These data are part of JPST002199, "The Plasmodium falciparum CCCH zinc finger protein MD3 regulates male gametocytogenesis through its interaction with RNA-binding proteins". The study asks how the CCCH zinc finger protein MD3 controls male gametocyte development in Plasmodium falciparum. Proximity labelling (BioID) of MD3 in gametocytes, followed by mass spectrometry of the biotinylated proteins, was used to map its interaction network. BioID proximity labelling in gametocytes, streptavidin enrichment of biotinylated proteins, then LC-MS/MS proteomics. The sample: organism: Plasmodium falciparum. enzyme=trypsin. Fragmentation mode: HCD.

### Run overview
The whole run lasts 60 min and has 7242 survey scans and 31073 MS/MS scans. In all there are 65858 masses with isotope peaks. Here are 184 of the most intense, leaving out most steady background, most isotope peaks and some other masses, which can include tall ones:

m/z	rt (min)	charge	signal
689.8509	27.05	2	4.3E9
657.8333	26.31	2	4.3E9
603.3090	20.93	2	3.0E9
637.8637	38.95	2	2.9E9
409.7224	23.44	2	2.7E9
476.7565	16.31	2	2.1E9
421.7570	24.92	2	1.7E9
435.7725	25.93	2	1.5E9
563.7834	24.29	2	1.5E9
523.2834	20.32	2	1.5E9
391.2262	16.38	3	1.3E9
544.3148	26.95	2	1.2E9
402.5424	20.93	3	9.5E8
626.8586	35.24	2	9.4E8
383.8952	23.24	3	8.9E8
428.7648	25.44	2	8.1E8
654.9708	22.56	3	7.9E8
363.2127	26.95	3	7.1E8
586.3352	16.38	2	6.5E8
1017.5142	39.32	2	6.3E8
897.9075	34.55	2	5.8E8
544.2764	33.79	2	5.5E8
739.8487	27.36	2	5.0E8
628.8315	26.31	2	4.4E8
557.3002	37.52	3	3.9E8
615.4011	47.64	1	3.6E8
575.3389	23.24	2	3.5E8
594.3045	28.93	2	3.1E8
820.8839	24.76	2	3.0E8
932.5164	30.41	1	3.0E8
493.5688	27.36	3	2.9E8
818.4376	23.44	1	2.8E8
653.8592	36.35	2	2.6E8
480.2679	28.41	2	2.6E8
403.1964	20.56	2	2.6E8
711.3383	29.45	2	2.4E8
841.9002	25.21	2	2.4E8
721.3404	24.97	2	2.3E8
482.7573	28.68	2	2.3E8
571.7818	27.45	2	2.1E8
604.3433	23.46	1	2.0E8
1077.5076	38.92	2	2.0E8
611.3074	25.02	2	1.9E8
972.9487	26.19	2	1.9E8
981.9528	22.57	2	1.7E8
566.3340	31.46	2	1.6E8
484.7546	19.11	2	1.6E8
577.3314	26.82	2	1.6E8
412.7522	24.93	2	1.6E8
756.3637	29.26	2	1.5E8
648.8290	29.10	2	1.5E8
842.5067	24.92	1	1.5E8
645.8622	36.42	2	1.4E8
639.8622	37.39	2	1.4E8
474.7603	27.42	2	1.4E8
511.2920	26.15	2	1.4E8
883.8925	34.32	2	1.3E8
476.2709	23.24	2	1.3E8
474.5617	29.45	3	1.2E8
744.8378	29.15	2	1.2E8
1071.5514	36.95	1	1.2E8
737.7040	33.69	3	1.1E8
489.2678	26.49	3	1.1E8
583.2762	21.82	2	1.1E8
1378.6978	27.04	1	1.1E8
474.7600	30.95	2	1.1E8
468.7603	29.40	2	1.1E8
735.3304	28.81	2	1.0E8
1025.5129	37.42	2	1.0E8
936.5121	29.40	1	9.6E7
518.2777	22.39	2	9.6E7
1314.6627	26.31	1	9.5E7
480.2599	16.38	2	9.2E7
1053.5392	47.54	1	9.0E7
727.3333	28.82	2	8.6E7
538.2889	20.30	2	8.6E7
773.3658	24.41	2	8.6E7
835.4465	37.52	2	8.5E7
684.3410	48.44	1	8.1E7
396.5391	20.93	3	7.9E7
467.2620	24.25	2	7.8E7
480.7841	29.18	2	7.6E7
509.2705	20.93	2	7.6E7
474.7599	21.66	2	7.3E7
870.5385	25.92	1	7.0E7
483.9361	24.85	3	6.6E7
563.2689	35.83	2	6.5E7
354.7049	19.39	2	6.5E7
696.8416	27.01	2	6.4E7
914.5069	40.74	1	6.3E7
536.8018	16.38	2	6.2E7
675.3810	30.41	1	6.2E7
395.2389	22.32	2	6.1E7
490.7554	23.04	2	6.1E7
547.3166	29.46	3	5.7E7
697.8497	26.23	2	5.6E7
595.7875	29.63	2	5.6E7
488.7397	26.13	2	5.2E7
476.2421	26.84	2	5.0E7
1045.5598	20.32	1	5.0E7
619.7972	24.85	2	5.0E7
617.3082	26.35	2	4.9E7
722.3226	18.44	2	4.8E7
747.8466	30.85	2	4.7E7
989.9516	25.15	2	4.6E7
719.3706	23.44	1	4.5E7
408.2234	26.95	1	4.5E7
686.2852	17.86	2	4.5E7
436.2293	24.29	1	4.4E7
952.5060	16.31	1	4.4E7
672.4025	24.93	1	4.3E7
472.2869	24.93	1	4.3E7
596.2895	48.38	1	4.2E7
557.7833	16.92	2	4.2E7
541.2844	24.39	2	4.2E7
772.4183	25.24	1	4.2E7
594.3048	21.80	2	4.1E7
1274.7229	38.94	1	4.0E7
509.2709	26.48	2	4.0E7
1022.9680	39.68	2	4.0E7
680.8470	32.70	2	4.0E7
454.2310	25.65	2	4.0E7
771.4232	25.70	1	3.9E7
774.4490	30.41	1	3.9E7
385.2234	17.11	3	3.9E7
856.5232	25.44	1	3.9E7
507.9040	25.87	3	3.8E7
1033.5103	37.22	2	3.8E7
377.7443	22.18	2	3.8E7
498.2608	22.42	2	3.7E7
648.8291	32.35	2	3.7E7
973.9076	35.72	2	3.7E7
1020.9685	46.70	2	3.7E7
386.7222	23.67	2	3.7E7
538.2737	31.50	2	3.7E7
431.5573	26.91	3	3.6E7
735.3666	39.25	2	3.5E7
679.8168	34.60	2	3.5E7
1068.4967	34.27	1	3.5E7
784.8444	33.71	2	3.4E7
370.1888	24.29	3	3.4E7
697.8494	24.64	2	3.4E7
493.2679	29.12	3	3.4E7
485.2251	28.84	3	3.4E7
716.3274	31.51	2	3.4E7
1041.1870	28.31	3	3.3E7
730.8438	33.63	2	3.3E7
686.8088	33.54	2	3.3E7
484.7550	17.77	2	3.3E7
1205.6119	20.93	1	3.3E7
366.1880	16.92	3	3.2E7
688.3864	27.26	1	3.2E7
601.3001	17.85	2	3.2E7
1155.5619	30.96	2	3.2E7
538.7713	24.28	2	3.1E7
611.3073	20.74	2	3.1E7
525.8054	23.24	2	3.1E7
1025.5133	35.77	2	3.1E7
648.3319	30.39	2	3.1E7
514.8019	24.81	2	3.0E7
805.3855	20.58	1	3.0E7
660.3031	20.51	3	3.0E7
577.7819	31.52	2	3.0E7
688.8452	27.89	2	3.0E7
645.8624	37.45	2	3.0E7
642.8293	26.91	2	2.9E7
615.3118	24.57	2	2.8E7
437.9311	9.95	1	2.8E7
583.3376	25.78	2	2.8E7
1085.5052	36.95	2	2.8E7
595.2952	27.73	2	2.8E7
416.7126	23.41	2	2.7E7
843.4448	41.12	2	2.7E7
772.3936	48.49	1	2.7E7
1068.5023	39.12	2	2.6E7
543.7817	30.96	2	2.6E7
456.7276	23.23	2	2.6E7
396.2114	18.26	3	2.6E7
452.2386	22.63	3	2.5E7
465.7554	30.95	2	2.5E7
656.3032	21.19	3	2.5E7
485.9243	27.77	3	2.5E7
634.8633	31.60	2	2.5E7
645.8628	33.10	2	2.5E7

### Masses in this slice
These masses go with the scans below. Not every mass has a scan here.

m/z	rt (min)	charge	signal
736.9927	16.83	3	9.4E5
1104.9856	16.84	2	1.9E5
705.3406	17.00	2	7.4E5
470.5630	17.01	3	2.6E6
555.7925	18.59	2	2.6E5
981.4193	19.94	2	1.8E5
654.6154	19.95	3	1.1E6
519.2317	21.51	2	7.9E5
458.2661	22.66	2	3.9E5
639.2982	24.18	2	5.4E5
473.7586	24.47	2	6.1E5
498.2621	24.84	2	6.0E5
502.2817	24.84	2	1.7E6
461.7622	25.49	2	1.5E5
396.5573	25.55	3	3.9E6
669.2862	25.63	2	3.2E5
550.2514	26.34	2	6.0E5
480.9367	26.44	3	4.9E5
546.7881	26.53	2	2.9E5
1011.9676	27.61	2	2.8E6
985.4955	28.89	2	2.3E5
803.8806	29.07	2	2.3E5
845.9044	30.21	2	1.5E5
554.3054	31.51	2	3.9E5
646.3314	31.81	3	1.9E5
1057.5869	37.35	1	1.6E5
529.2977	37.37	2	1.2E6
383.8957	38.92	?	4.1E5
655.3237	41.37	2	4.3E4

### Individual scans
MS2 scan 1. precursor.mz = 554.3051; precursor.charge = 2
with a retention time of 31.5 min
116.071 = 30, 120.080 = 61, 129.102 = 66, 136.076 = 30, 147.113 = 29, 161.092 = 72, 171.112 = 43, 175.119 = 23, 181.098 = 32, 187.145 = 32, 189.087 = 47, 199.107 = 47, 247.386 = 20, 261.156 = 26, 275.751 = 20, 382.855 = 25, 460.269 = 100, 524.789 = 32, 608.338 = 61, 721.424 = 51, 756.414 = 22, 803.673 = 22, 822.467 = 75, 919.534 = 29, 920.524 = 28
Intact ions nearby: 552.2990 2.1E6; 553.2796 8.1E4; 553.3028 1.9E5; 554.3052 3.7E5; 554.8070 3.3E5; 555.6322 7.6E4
Peak identities:
y1+ +K 147.11
y2+ +N 261.16
y5+ +SFL 608.34
y6+ +I 721.42
y7+ +T 822.47
y8+ +P 919.53
y8++ 460.27
b2+ +TS 189.09
y1-H2O+ 129.10
a2+ 161.09
int. PT-CO 171.11
int. PT-H2O 181.10
int. PT 199.11
immonium F 120.08
y8+ isotope 920.52
Proposed sequence: TSPTISFLNK
How sure: 0.99

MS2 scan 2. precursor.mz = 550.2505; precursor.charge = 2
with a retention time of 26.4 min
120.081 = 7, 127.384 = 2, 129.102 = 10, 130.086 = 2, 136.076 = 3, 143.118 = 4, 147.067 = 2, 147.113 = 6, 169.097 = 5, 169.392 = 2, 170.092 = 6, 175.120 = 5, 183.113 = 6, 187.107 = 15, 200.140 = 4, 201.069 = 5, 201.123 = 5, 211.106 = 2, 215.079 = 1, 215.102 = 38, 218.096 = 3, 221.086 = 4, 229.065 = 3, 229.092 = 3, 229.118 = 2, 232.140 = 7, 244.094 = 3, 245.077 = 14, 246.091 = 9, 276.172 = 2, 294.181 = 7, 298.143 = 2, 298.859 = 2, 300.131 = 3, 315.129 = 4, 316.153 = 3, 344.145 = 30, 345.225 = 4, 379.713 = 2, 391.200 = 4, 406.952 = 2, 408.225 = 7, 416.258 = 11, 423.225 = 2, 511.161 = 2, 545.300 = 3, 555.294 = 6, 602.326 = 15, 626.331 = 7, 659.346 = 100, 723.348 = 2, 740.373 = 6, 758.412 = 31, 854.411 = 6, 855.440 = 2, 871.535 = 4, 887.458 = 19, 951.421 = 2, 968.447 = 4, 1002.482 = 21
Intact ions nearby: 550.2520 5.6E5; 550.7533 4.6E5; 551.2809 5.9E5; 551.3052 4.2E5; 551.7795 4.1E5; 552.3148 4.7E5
Peak identities:
y1+ +K 147.11
y2+ +F 294.18
y3+ +N 408.23
y4+ +F 555.29
y5+ +A 626.33
y6+ +N 740.37
y7+ +N 854.41
b2+ +MN 246.09
y1-H2O+ 129.10
y1-NH3+ 130.09
y2-H2O+ 276.17
y3-NH3+ 391.20
y6-NH3+ 723.35
b2-NH3+ 229.07
a2+ 218.10
immonium F 120.08
Proposed sequence: MNNNAFNFK
How sure: 0.99

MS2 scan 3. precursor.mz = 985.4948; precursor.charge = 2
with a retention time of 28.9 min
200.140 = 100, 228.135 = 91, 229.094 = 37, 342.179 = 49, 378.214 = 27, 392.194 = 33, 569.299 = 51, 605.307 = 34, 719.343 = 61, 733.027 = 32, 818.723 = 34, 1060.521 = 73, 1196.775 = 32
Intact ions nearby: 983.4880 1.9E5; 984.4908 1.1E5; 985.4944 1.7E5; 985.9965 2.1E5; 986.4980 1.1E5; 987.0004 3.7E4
Peak identities:
y3+ +NMK 392.19
y5+ +NV 605.31
y6+ +N 719.34
y9+ +NNI 1060.52
b2+ +NI 228.14
b3+ +N 342.18
b5+ +NI 569.30
a2+ 200.14
int. NN 229.09
Proposed sequence: NINNINNINNINNVNMK
How sure: 0.90

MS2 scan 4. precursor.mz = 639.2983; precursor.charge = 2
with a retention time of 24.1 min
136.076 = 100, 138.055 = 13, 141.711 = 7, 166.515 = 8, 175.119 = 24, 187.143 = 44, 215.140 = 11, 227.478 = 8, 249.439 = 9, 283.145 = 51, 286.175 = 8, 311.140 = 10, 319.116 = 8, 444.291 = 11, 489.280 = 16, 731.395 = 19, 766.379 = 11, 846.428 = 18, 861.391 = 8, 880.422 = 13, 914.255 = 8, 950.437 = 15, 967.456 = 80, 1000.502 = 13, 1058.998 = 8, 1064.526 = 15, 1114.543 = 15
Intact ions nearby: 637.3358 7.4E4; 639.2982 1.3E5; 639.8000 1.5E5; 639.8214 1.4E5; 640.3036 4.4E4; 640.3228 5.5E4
Peak identities:
y1+ +R 175.12
y4+ +NSL 489.28
y6+ +NY 766.38
y7+ +N 880.42
y8+ +S 967.46
y9+ +F 1114.54
b2+ +YF 311.14
y8-NH3+ 950.44
a2+ 283.15
immonium Y 136.08
Proposed sequence: YFSNNYNSLR
How sure: 0.99

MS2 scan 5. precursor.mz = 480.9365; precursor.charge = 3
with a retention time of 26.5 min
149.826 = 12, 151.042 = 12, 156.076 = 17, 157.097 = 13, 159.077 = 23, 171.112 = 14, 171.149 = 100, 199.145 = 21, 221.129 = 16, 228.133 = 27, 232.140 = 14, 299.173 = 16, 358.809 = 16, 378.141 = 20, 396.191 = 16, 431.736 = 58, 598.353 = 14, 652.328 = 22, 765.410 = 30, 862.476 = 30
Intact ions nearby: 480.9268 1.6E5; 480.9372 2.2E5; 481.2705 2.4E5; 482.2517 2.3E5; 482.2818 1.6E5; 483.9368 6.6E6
Peak identities:
y6+ 765.41
b7+ 862.48
b7++ 431.74
Proposed sequence: ATLHRPWVPAHR
How sure: 0.55

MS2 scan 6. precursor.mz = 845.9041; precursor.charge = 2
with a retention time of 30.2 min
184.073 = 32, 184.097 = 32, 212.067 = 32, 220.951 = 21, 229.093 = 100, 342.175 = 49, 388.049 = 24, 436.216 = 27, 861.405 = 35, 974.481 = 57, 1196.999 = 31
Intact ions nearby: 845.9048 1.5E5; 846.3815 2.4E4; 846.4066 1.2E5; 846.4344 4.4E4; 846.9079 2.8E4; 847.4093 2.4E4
Peak identities:
y7+ 861.41
y8+ +I 974.48
b2+ +NN 229.09
b3+ +I 342.18
b2-NH3+ 212.07
Proposed sequence: NNINNFIEENNIDK
How sure: 0.90

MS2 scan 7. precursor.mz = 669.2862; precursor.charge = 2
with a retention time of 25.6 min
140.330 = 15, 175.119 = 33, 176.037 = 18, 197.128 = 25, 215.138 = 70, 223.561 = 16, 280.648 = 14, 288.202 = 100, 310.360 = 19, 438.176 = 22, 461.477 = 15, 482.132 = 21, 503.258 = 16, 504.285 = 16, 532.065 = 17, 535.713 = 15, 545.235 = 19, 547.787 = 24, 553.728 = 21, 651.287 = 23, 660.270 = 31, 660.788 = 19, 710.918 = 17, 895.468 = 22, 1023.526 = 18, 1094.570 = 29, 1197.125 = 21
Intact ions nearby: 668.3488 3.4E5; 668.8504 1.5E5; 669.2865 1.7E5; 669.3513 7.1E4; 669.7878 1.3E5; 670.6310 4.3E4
Peak identities: none
Proposed sequence: no peptide assigned

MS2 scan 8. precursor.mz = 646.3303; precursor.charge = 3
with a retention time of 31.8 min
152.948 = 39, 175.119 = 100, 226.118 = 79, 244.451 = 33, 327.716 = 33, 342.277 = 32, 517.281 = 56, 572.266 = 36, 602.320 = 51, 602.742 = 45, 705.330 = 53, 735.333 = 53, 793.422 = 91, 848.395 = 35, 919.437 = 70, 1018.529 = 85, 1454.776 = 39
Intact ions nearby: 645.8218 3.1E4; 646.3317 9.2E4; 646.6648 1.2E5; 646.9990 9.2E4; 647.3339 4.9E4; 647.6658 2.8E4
Peak identities:
y1+ +R 175.12
y4+ +NID 517.28
y6+ +YL 793.42
y8+ +PQ 1018.53
b5+ 572.27
b6+ +Y 735.33
b7+ +L 848.40
b8+ +A 919.44
int. PQ 226.12
Proposed sequence: KGEEQYLAPQYLNIDR
How sure: 0.90

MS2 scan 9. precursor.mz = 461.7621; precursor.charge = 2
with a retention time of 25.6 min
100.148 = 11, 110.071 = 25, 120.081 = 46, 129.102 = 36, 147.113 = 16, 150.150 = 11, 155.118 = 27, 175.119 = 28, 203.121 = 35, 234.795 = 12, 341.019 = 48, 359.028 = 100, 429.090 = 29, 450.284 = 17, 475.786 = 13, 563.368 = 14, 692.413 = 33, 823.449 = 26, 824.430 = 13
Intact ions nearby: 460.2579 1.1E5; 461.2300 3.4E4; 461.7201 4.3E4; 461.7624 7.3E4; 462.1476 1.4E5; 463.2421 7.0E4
Peak identities:
y1+ +R 175.12
y3+ +FK 450.28
y4+ +I 563.37
y5+ +E 692.41
y6+ +M 823.45
a2+ 203.12
immonium F 120.08
Proposed sequence: VMEIFKR
How sure: 0.99

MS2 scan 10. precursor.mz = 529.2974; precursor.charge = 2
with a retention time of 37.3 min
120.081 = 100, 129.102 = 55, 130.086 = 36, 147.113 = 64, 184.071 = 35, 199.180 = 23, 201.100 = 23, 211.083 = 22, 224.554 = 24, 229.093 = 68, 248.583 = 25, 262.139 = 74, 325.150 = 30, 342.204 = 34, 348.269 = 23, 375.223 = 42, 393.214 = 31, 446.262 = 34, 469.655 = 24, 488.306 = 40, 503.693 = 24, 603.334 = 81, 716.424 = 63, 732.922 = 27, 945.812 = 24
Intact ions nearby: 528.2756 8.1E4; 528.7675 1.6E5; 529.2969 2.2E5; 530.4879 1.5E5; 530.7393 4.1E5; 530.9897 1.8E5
Peak identities:
y1+ +K 147.11
y2+ +D 262.14
y3+ +L 375.22
y4+ +I 488.31
y5+ +D 603.33
y6+ +I 716.42
b2+ +NN 229.09
y1-H2O+ 129.10
y1-NH3+ 130.09
b2-H2O+ 211.08
b3-NH3+ 325.15
a2+ 201.10
int. LID 342.20
Proposed sequence: NNLIDILDK
How sure: 0.99

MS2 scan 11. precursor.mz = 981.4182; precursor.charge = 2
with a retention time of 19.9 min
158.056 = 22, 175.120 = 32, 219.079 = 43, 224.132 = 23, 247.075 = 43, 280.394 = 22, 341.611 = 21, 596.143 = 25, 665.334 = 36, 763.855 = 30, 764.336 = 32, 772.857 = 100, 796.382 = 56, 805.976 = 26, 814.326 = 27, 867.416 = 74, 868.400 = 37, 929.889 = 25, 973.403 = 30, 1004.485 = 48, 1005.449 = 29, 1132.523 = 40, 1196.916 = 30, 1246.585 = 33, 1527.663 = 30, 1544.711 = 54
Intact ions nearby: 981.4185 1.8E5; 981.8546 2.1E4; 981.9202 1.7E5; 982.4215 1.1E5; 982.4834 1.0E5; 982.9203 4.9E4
Peak identities:
y1+ +R 175.12
y5+ 665.33
y6+ +M 796.38
y7+ +A 867.42
y8+ +H 1004.49
y9+ +Q 1132.52
y10+ +N 1246.59
y13+ +PSN 1544.71
y13++ 772.86
b2+ +DM 247.08
y13-NH3+ 1527.66
y13-H2O++ 763.86
y13-NH3++ 764.34
a2+ 219.08
Proposed sequence: DMGNPSNNQHAMNNVYR
How sure: 0.99

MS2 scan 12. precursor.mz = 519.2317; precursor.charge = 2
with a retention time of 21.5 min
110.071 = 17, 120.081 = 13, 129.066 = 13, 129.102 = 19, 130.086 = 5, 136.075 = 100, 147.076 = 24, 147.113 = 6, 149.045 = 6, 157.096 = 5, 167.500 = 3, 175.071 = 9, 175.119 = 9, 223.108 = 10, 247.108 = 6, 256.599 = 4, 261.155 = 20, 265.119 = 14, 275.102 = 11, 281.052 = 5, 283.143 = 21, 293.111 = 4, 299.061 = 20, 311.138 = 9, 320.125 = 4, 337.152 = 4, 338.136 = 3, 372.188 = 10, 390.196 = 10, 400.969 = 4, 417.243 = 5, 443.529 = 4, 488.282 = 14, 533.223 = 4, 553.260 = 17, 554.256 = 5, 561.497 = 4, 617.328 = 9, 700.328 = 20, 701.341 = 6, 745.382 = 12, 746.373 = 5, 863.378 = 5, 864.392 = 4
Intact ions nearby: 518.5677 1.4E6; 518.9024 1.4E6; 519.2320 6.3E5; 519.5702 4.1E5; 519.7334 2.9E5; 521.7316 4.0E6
Peak identities:
y1+ +K 147.11
y2+ +N 261.16
y3+ +E 390.20
y4+ +Y 553.26
y5+ +F 700.33
y6+ +Y 863.38
b2+ +SS 175.07
b3+ +Y 338.14
y1-H2O+ 129.10
y1-NH3+ 130.09
y3-H2O+ 372.19
b3-H2O+ 320.13
a2+ 147.08
int. YE-CO 265.12
int. YE-H2O 275.10
int. YF-CO 283.14
int. YE 293.11
int. YF 311.14
immonium F 120.08
immonium Y 136.08
y4+ isotope 554.26
y5+ isotope 701.34
y6+ isotope 864.39
Proposed sequence: SSYFYENK
How sure: 0.99

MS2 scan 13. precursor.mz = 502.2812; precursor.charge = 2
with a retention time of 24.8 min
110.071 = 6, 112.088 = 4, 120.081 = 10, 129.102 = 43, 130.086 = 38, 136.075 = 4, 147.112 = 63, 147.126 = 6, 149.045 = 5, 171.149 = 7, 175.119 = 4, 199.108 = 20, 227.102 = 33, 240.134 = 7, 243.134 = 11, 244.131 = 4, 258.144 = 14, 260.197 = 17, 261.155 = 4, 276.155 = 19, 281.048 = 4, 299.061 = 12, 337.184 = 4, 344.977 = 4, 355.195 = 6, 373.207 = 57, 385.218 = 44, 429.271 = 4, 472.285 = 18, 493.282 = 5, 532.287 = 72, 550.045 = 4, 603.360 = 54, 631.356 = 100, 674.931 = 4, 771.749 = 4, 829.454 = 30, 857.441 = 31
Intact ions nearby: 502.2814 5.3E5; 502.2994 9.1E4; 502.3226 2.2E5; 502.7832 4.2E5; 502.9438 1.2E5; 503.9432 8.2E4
Peak identities:
y1+ +K 147.11
y2+ +E 276.16
y3+ +P 373.21
b3+ +RLD 385.22
b4+ +F 532.29
b5+ +V 631.36
b7+ +PE 857.44
y1-H2O+ 129.10
y1-NH3+ 130.09
y2-H2O+ 258.14
y3-H2O+ 355.20
a5+ 603.36
a7+ 829.45
int. PE-CO 199.11
int. PE 227.10
immonium R-NH3 112.09
immonium F 120.08
Proposed sequence: RLDFVPEK
How sure: 0.99

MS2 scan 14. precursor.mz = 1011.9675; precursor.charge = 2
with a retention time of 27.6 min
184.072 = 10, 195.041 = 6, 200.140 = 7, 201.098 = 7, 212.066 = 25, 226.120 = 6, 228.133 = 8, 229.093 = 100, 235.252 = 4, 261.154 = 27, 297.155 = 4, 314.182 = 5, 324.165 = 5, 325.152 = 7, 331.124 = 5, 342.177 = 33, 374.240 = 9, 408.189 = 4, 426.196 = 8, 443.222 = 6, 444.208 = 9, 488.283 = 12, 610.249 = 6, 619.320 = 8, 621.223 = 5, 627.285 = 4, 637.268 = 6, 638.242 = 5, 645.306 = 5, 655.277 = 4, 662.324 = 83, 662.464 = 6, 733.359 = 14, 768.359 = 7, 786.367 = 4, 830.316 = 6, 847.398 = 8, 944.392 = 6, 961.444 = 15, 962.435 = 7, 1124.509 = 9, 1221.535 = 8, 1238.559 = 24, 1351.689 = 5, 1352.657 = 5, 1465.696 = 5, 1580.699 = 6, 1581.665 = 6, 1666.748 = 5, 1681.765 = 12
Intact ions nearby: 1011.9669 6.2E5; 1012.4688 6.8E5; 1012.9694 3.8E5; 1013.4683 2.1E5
Peak identities:
y2+ +NK 261.15
y3+ +I 374.24
y4+ +N 488.28
y5+ +M 619.32
y6+ +N 733.36
y7+ +N 847.40
y8+ +N 961.44
y9+ +Y 1124.51
y10+ +N 1238.56
y12+ +NL 1465.70
y13+ +D 1580.70
y14+ +T 1681.77
b2+ +NN 229.09
b3+ +I 342.18
b4+ +T 443.22
y10-NH3+ 1221.54
b2-NH3+ 212.07
b3-H2O+ 324.17
b3-NH3+ 325.15
b4-NH3+ 426.20
b6-NH3+ 655.28
b7-NH3+ 768.36
a2+ 201.10
a3+ 314.18
int. NI-CO 200.14
int. NI 228.13
int. TDN 331.12
int. NITD 444.21
y8+ isotope 962.44
Proposed sequence: NNITDNLNYNNNMNINK
How sure: 0.99

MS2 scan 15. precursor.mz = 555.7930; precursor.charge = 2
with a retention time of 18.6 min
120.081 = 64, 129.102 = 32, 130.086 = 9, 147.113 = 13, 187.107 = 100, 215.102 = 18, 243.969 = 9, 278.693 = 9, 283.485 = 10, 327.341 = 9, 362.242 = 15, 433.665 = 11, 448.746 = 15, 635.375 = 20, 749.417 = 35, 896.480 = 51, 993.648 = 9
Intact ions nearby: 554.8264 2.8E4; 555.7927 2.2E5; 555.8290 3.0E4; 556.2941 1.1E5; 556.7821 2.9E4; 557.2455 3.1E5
Peak identities:
y1+ +K 147.11
y3+ +SK 362.24
y6+ +SSV 635.38
y7+ +N 749.42
y8+ +F 896.48
y8++ 448.75
b2+ +DV 215.10
y1-H2O+ 129.10
y1-NH3+ 130.09
a2+ 187.11
immonium F 120.08
Proposed sequence: DVFNSSVSKK
How sure: 0.98

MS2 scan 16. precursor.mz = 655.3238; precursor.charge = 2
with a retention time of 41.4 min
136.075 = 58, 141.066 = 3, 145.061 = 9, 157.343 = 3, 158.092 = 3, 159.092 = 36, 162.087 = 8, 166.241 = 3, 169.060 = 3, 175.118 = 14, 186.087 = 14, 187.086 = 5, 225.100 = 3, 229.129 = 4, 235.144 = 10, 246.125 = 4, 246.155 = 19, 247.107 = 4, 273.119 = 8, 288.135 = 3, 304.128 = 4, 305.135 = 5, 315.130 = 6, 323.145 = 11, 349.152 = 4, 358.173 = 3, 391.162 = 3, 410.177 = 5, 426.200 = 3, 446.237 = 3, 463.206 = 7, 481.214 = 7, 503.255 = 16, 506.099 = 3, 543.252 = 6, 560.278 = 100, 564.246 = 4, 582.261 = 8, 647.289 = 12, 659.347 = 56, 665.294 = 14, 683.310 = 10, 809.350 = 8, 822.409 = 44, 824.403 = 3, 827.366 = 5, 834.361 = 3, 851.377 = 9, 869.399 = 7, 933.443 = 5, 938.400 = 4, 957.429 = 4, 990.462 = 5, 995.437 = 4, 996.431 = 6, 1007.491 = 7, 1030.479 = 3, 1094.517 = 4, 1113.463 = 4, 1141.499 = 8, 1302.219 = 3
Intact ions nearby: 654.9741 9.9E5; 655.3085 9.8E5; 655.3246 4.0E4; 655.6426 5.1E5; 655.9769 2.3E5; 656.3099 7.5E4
Peak identities: none
Proposed sequence: unassigned
Some peaks fit a peptide that may have been co-isolated: NAHSATTWSGQYVGGAEAR/3 at m/z 654.97, with y1+ 175.12, b2+ 186.09, y2+ 246.16, b3+ 323.15, b4+ 410.18, y4+ 446.24, b5+ 481.21, y5+ 503.26, y6+ 560.28, b6+ 582.26, y7+ 659.35, b7+ 683.31, y8+ 822.41, b8+ 869.40, y10+ 1007.49, y11+ 1094.52, b11+ 1141.50

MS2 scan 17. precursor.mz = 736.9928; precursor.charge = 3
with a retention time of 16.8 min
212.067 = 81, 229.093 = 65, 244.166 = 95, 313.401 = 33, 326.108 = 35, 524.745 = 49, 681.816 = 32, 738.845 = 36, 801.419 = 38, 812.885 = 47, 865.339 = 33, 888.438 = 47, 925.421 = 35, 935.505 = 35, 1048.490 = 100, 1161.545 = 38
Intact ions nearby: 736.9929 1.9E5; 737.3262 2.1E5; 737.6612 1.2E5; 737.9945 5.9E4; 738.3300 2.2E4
Peak identities:
y2+ +PK 244.17
y7+ 801.42
y8+ +S 888.44
y9+ +C[+57.0215] 1048.49
y9++ 524.75
y10+ +I 1161.55
y12++ +SN 681.82
y13++ +N 738.85
b2+ +NN 229.09
y16-NH3++ 925.42
b2-NH3+ 212.07
b3-NH3+ 326.11
Proposed sequence: NNNQDFNSNIC[+57.0215]SSNKNNPK
How sure: 0.90

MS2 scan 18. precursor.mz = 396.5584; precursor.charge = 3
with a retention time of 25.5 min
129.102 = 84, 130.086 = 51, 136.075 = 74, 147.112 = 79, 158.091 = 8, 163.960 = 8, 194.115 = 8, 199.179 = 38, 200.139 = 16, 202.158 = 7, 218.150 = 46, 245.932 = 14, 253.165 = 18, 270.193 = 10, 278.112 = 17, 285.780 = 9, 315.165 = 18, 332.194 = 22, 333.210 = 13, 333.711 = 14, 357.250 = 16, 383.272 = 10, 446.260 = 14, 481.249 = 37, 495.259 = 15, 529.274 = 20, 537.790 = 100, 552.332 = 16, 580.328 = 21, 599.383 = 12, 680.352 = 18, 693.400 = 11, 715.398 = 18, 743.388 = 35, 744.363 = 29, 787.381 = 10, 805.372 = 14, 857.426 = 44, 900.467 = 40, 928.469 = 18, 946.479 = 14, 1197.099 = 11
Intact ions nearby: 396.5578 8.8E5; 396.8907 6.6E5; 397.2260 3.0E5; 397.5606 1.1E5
Peak identities:
y1+ +K 147.11
y2+ +A 218.15
y3+ +N 332.19
y4+ +Y 495.26
y6+ +YF 805.37
y7++ +R 481.25
y8++ +I 537.79
b3+ +IIR 383.27
b5+ +YF 693.40
y1-H2O+ 129.10
y1-NH3+ 130.09
y2-H2O+ 200.14
y3-NH3+ 315.17
y3-NH3++ 158.09
y8-NH3++ 529.27
a2+ 199.18
int. IR 270.19
int. YN 278.11
int. IRYF 580.33
immonium Y 136.08
Proposed sequence: IIRYFYNAK
How sure: 0.99

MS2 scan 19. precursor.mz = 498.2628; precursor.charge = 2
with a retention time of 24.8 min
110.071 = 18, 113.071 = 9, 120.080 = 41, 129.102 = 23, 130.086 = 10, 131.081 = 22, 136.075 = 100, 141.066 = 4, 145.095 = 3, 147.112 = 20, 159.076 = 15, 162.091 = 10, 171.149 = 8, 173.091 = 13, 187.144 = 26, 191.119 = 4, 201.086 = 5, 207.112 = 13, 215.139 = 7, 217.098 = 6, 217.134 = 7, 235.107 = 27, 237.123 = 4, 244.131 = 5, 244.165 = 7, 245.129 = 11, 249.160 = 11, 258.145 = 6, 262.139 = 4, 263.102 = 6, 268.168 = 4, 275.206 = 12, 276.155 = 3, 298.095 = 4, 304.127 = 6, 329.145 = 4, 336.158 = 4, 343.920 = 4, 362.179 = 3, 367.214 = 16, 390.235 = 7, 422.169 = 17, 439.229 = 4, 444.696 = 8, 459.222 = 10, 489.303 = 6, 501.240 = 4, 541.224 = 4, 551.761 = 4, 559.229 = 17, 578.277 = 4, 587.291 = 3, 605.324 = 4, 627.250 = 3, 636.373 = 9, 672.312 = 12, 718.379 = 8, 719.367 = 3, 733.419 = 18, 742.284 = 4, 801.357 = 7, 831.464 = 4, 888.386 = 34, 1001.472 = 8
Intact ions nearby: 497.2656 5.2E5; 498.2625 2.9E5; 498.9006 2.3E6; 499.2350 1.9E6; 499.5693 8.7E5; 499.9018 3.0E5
Peak identities:
y1+ +K 147.11
y2+ +K 275.21
y3+ +D 390.24
y4+ +V 489.30
y5+ +F 636.37
y6+ +P 733.42
y6++ 367.21
b2+ +FD 263.10
y1-H2O+ 129.10
y1-NH3+ 130.09
a2+ 235.11
int. DPFV 459.22
immonium F 120.08
Proposed sequence: FDPFVDKK
How sure: 0.99

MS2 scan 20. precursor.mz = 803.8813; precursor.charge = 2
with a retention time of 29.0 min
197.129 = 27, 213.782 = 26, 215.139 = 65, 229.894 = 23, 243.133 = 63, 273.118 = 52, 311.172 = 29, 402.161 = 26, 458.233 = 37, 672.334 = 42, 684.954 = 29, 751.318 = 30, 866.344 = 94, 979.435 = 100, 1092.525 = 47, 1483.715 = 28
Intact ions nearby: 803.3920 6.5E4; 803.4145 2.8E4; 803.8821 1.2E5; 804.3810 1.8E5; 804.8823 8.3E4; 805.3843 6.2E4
Peak identities:
y6+ 751.32
y7+ +D 866.34
y8+ +I 979.44
b2+ +IE 243.13
a2+ 215.14
int. SGQ 273.12
int. ESGQ 402.16
Proposed sequence: IESGQIIDNMNNMK
How sure: 0.90

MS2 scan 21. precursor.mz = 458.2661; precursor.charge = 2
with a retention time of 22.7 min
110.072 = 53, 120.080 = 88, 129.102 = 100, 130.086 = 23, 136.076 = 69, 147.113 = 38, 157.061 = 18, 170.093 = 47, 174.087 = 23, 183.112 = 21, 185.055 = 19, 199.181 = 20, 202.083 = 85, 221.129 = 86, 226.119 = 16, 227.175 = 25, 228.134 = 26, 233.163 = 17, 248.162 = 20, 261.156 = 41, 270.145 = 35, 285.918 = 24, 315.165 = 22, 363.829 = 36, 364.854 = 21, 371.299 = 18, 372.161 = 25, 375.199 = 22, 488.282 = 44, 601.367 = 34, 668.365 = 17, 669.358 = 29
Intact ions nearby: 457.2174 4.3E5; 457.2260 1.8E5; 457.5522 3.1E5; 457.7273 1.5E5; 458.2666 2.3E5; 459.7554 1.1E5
Peak identities:
y1+ +K 147.11
y2+ +N 261.16
y3+ +N 375.20
y4+ +I 488.28
y5+ +L 601.37
b2+ +SN 202.08
b3+ +L 315.17
y1-H2O+ 129.10
y1-NH3+ 130.09
b2-NH3+ 185.06
a2+ 174.09
Proposed sequence: SNLLINNK
How sure: 0.95

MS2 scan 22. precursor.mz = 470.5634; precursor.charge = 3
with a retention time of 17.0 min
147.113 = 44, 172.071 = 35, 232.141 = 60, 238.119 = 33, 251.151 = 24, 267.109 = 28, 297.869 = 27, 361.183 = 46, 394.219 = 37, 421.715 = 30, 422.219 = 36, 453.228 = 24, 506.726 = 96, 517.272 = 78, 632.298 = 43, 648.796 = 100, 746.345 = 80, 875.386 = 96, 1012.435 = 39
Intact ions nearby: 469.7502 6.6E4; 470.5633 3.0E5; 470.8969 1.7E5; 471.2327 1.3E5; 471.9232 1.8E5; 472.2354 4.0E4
Peak identities:
y2+ +GR 232.14
y3+ +E 361.18
y5+ +GV 517.27
y6+ +D 632.30
y7+ +N 746.35
y8+ +E 875.39
y9+ +H 1012.44
y9++ 506.73
y12++ +GNI 648.80
int. GN 172.07
int. IH 251.15
int. HE 267.11
int. GNIH 422.22
Proposed sequence: IGNIHENDGVEGR
How sure: 0.99

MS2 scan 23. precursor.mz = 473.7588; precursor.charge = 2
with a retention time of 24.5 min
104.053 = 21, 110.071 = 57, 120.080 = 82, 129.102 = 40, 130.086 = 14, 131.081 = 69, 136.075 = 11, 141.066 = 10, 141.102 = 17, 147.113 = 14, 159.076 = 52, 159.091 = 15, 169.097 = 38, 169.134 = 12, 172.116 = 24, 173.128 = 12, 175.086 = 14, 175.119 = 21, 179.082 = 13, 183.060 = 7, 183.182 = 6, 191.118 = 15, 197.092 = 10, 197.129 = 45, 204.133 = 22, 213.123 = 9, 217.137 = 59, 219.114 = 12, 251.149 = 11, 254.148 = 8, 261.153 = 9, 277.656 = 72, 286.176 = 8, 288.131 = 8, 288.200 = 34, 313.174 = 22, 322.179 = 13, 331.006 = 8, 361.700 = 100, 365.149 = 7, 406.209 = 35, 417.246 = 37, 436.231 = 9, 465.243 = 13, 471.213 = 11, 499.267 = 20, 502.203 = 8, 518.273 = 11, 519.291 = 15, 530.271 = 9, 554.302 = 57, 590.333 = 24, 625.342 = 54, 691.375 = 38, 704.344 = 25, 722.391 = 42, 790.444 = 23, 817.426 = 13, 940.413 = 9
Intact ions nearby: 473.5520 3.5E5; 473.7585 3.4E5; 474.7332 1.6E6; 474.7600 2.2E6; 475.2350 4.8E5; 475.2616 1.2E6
Peak identities:
y1+ +R 175.12
y2+ +L 288.20
y3+ +E 417.25
y4+ +H 554.30
y4++ 277.66
y5+ +A 625.34
y5++ 313.17
y6+ +P 722.39
y6++ 361.70
b3+ +[-17.0265]-QLP 322.18
b5+ +AH 530.27
a2+ 197.13
p-NH3++ 465.24
immonium H 110.07
Proposed sequence: [-17.0265]-QLPAHELR
How sure: 0.99

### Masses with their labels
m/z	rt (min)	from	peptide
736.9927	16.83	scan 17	NNNQDFNSNIC[+57.0215]SSNKNNPK
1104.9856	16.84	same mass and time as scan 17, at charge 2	NNNQDFNSNIC[+57.0215]SSNKNNPK
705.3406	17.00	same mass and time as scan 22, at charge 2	IGNIHENDGVEGR
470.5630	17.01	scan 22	IGNIHENDGVEGR
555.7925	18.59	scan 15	DVFNSSVSKK
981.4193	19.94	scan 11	DMGNPSNNQHAMNNVYR
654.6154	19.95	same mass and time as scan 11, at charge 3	DMGNPSNNQHAMNNVYR
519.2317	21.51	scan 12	SSYFYENK
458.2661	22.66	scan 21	SNLLINNK
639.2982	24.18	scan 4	YFSNNYNSLR
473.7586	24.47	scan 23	[-17.0265]-QLPAHELR
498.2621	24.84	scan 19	FDPFVDKK
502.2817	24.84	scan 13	RLDFVPEK
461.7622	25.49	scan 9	VMEIFKR
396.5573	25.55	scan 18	IIRYFYNAK
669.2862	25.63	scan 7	unlabelled
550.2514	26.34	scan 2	MNNNAFNFK
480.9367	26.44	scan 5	ATLHRPWVPAHR (uncertain)
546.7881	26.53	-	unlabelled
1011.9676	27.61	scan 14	NNITDNLNYNNNMNINK
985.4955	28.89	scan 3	NINNINNINNINNVNMK
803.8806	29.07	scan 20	IESGQIIDNMNNMK
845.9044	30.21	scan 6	NNINNFIEENNIDK
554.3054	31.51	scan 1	TSPTISFLNK
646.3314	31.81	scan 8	KGEEQYLAPQYLNIDR
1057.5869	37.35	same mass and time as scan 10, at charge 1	NNLIDILDK
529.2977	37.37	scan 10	NNLIDILDK
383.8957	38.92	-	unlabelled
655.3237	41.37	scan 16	unlabelled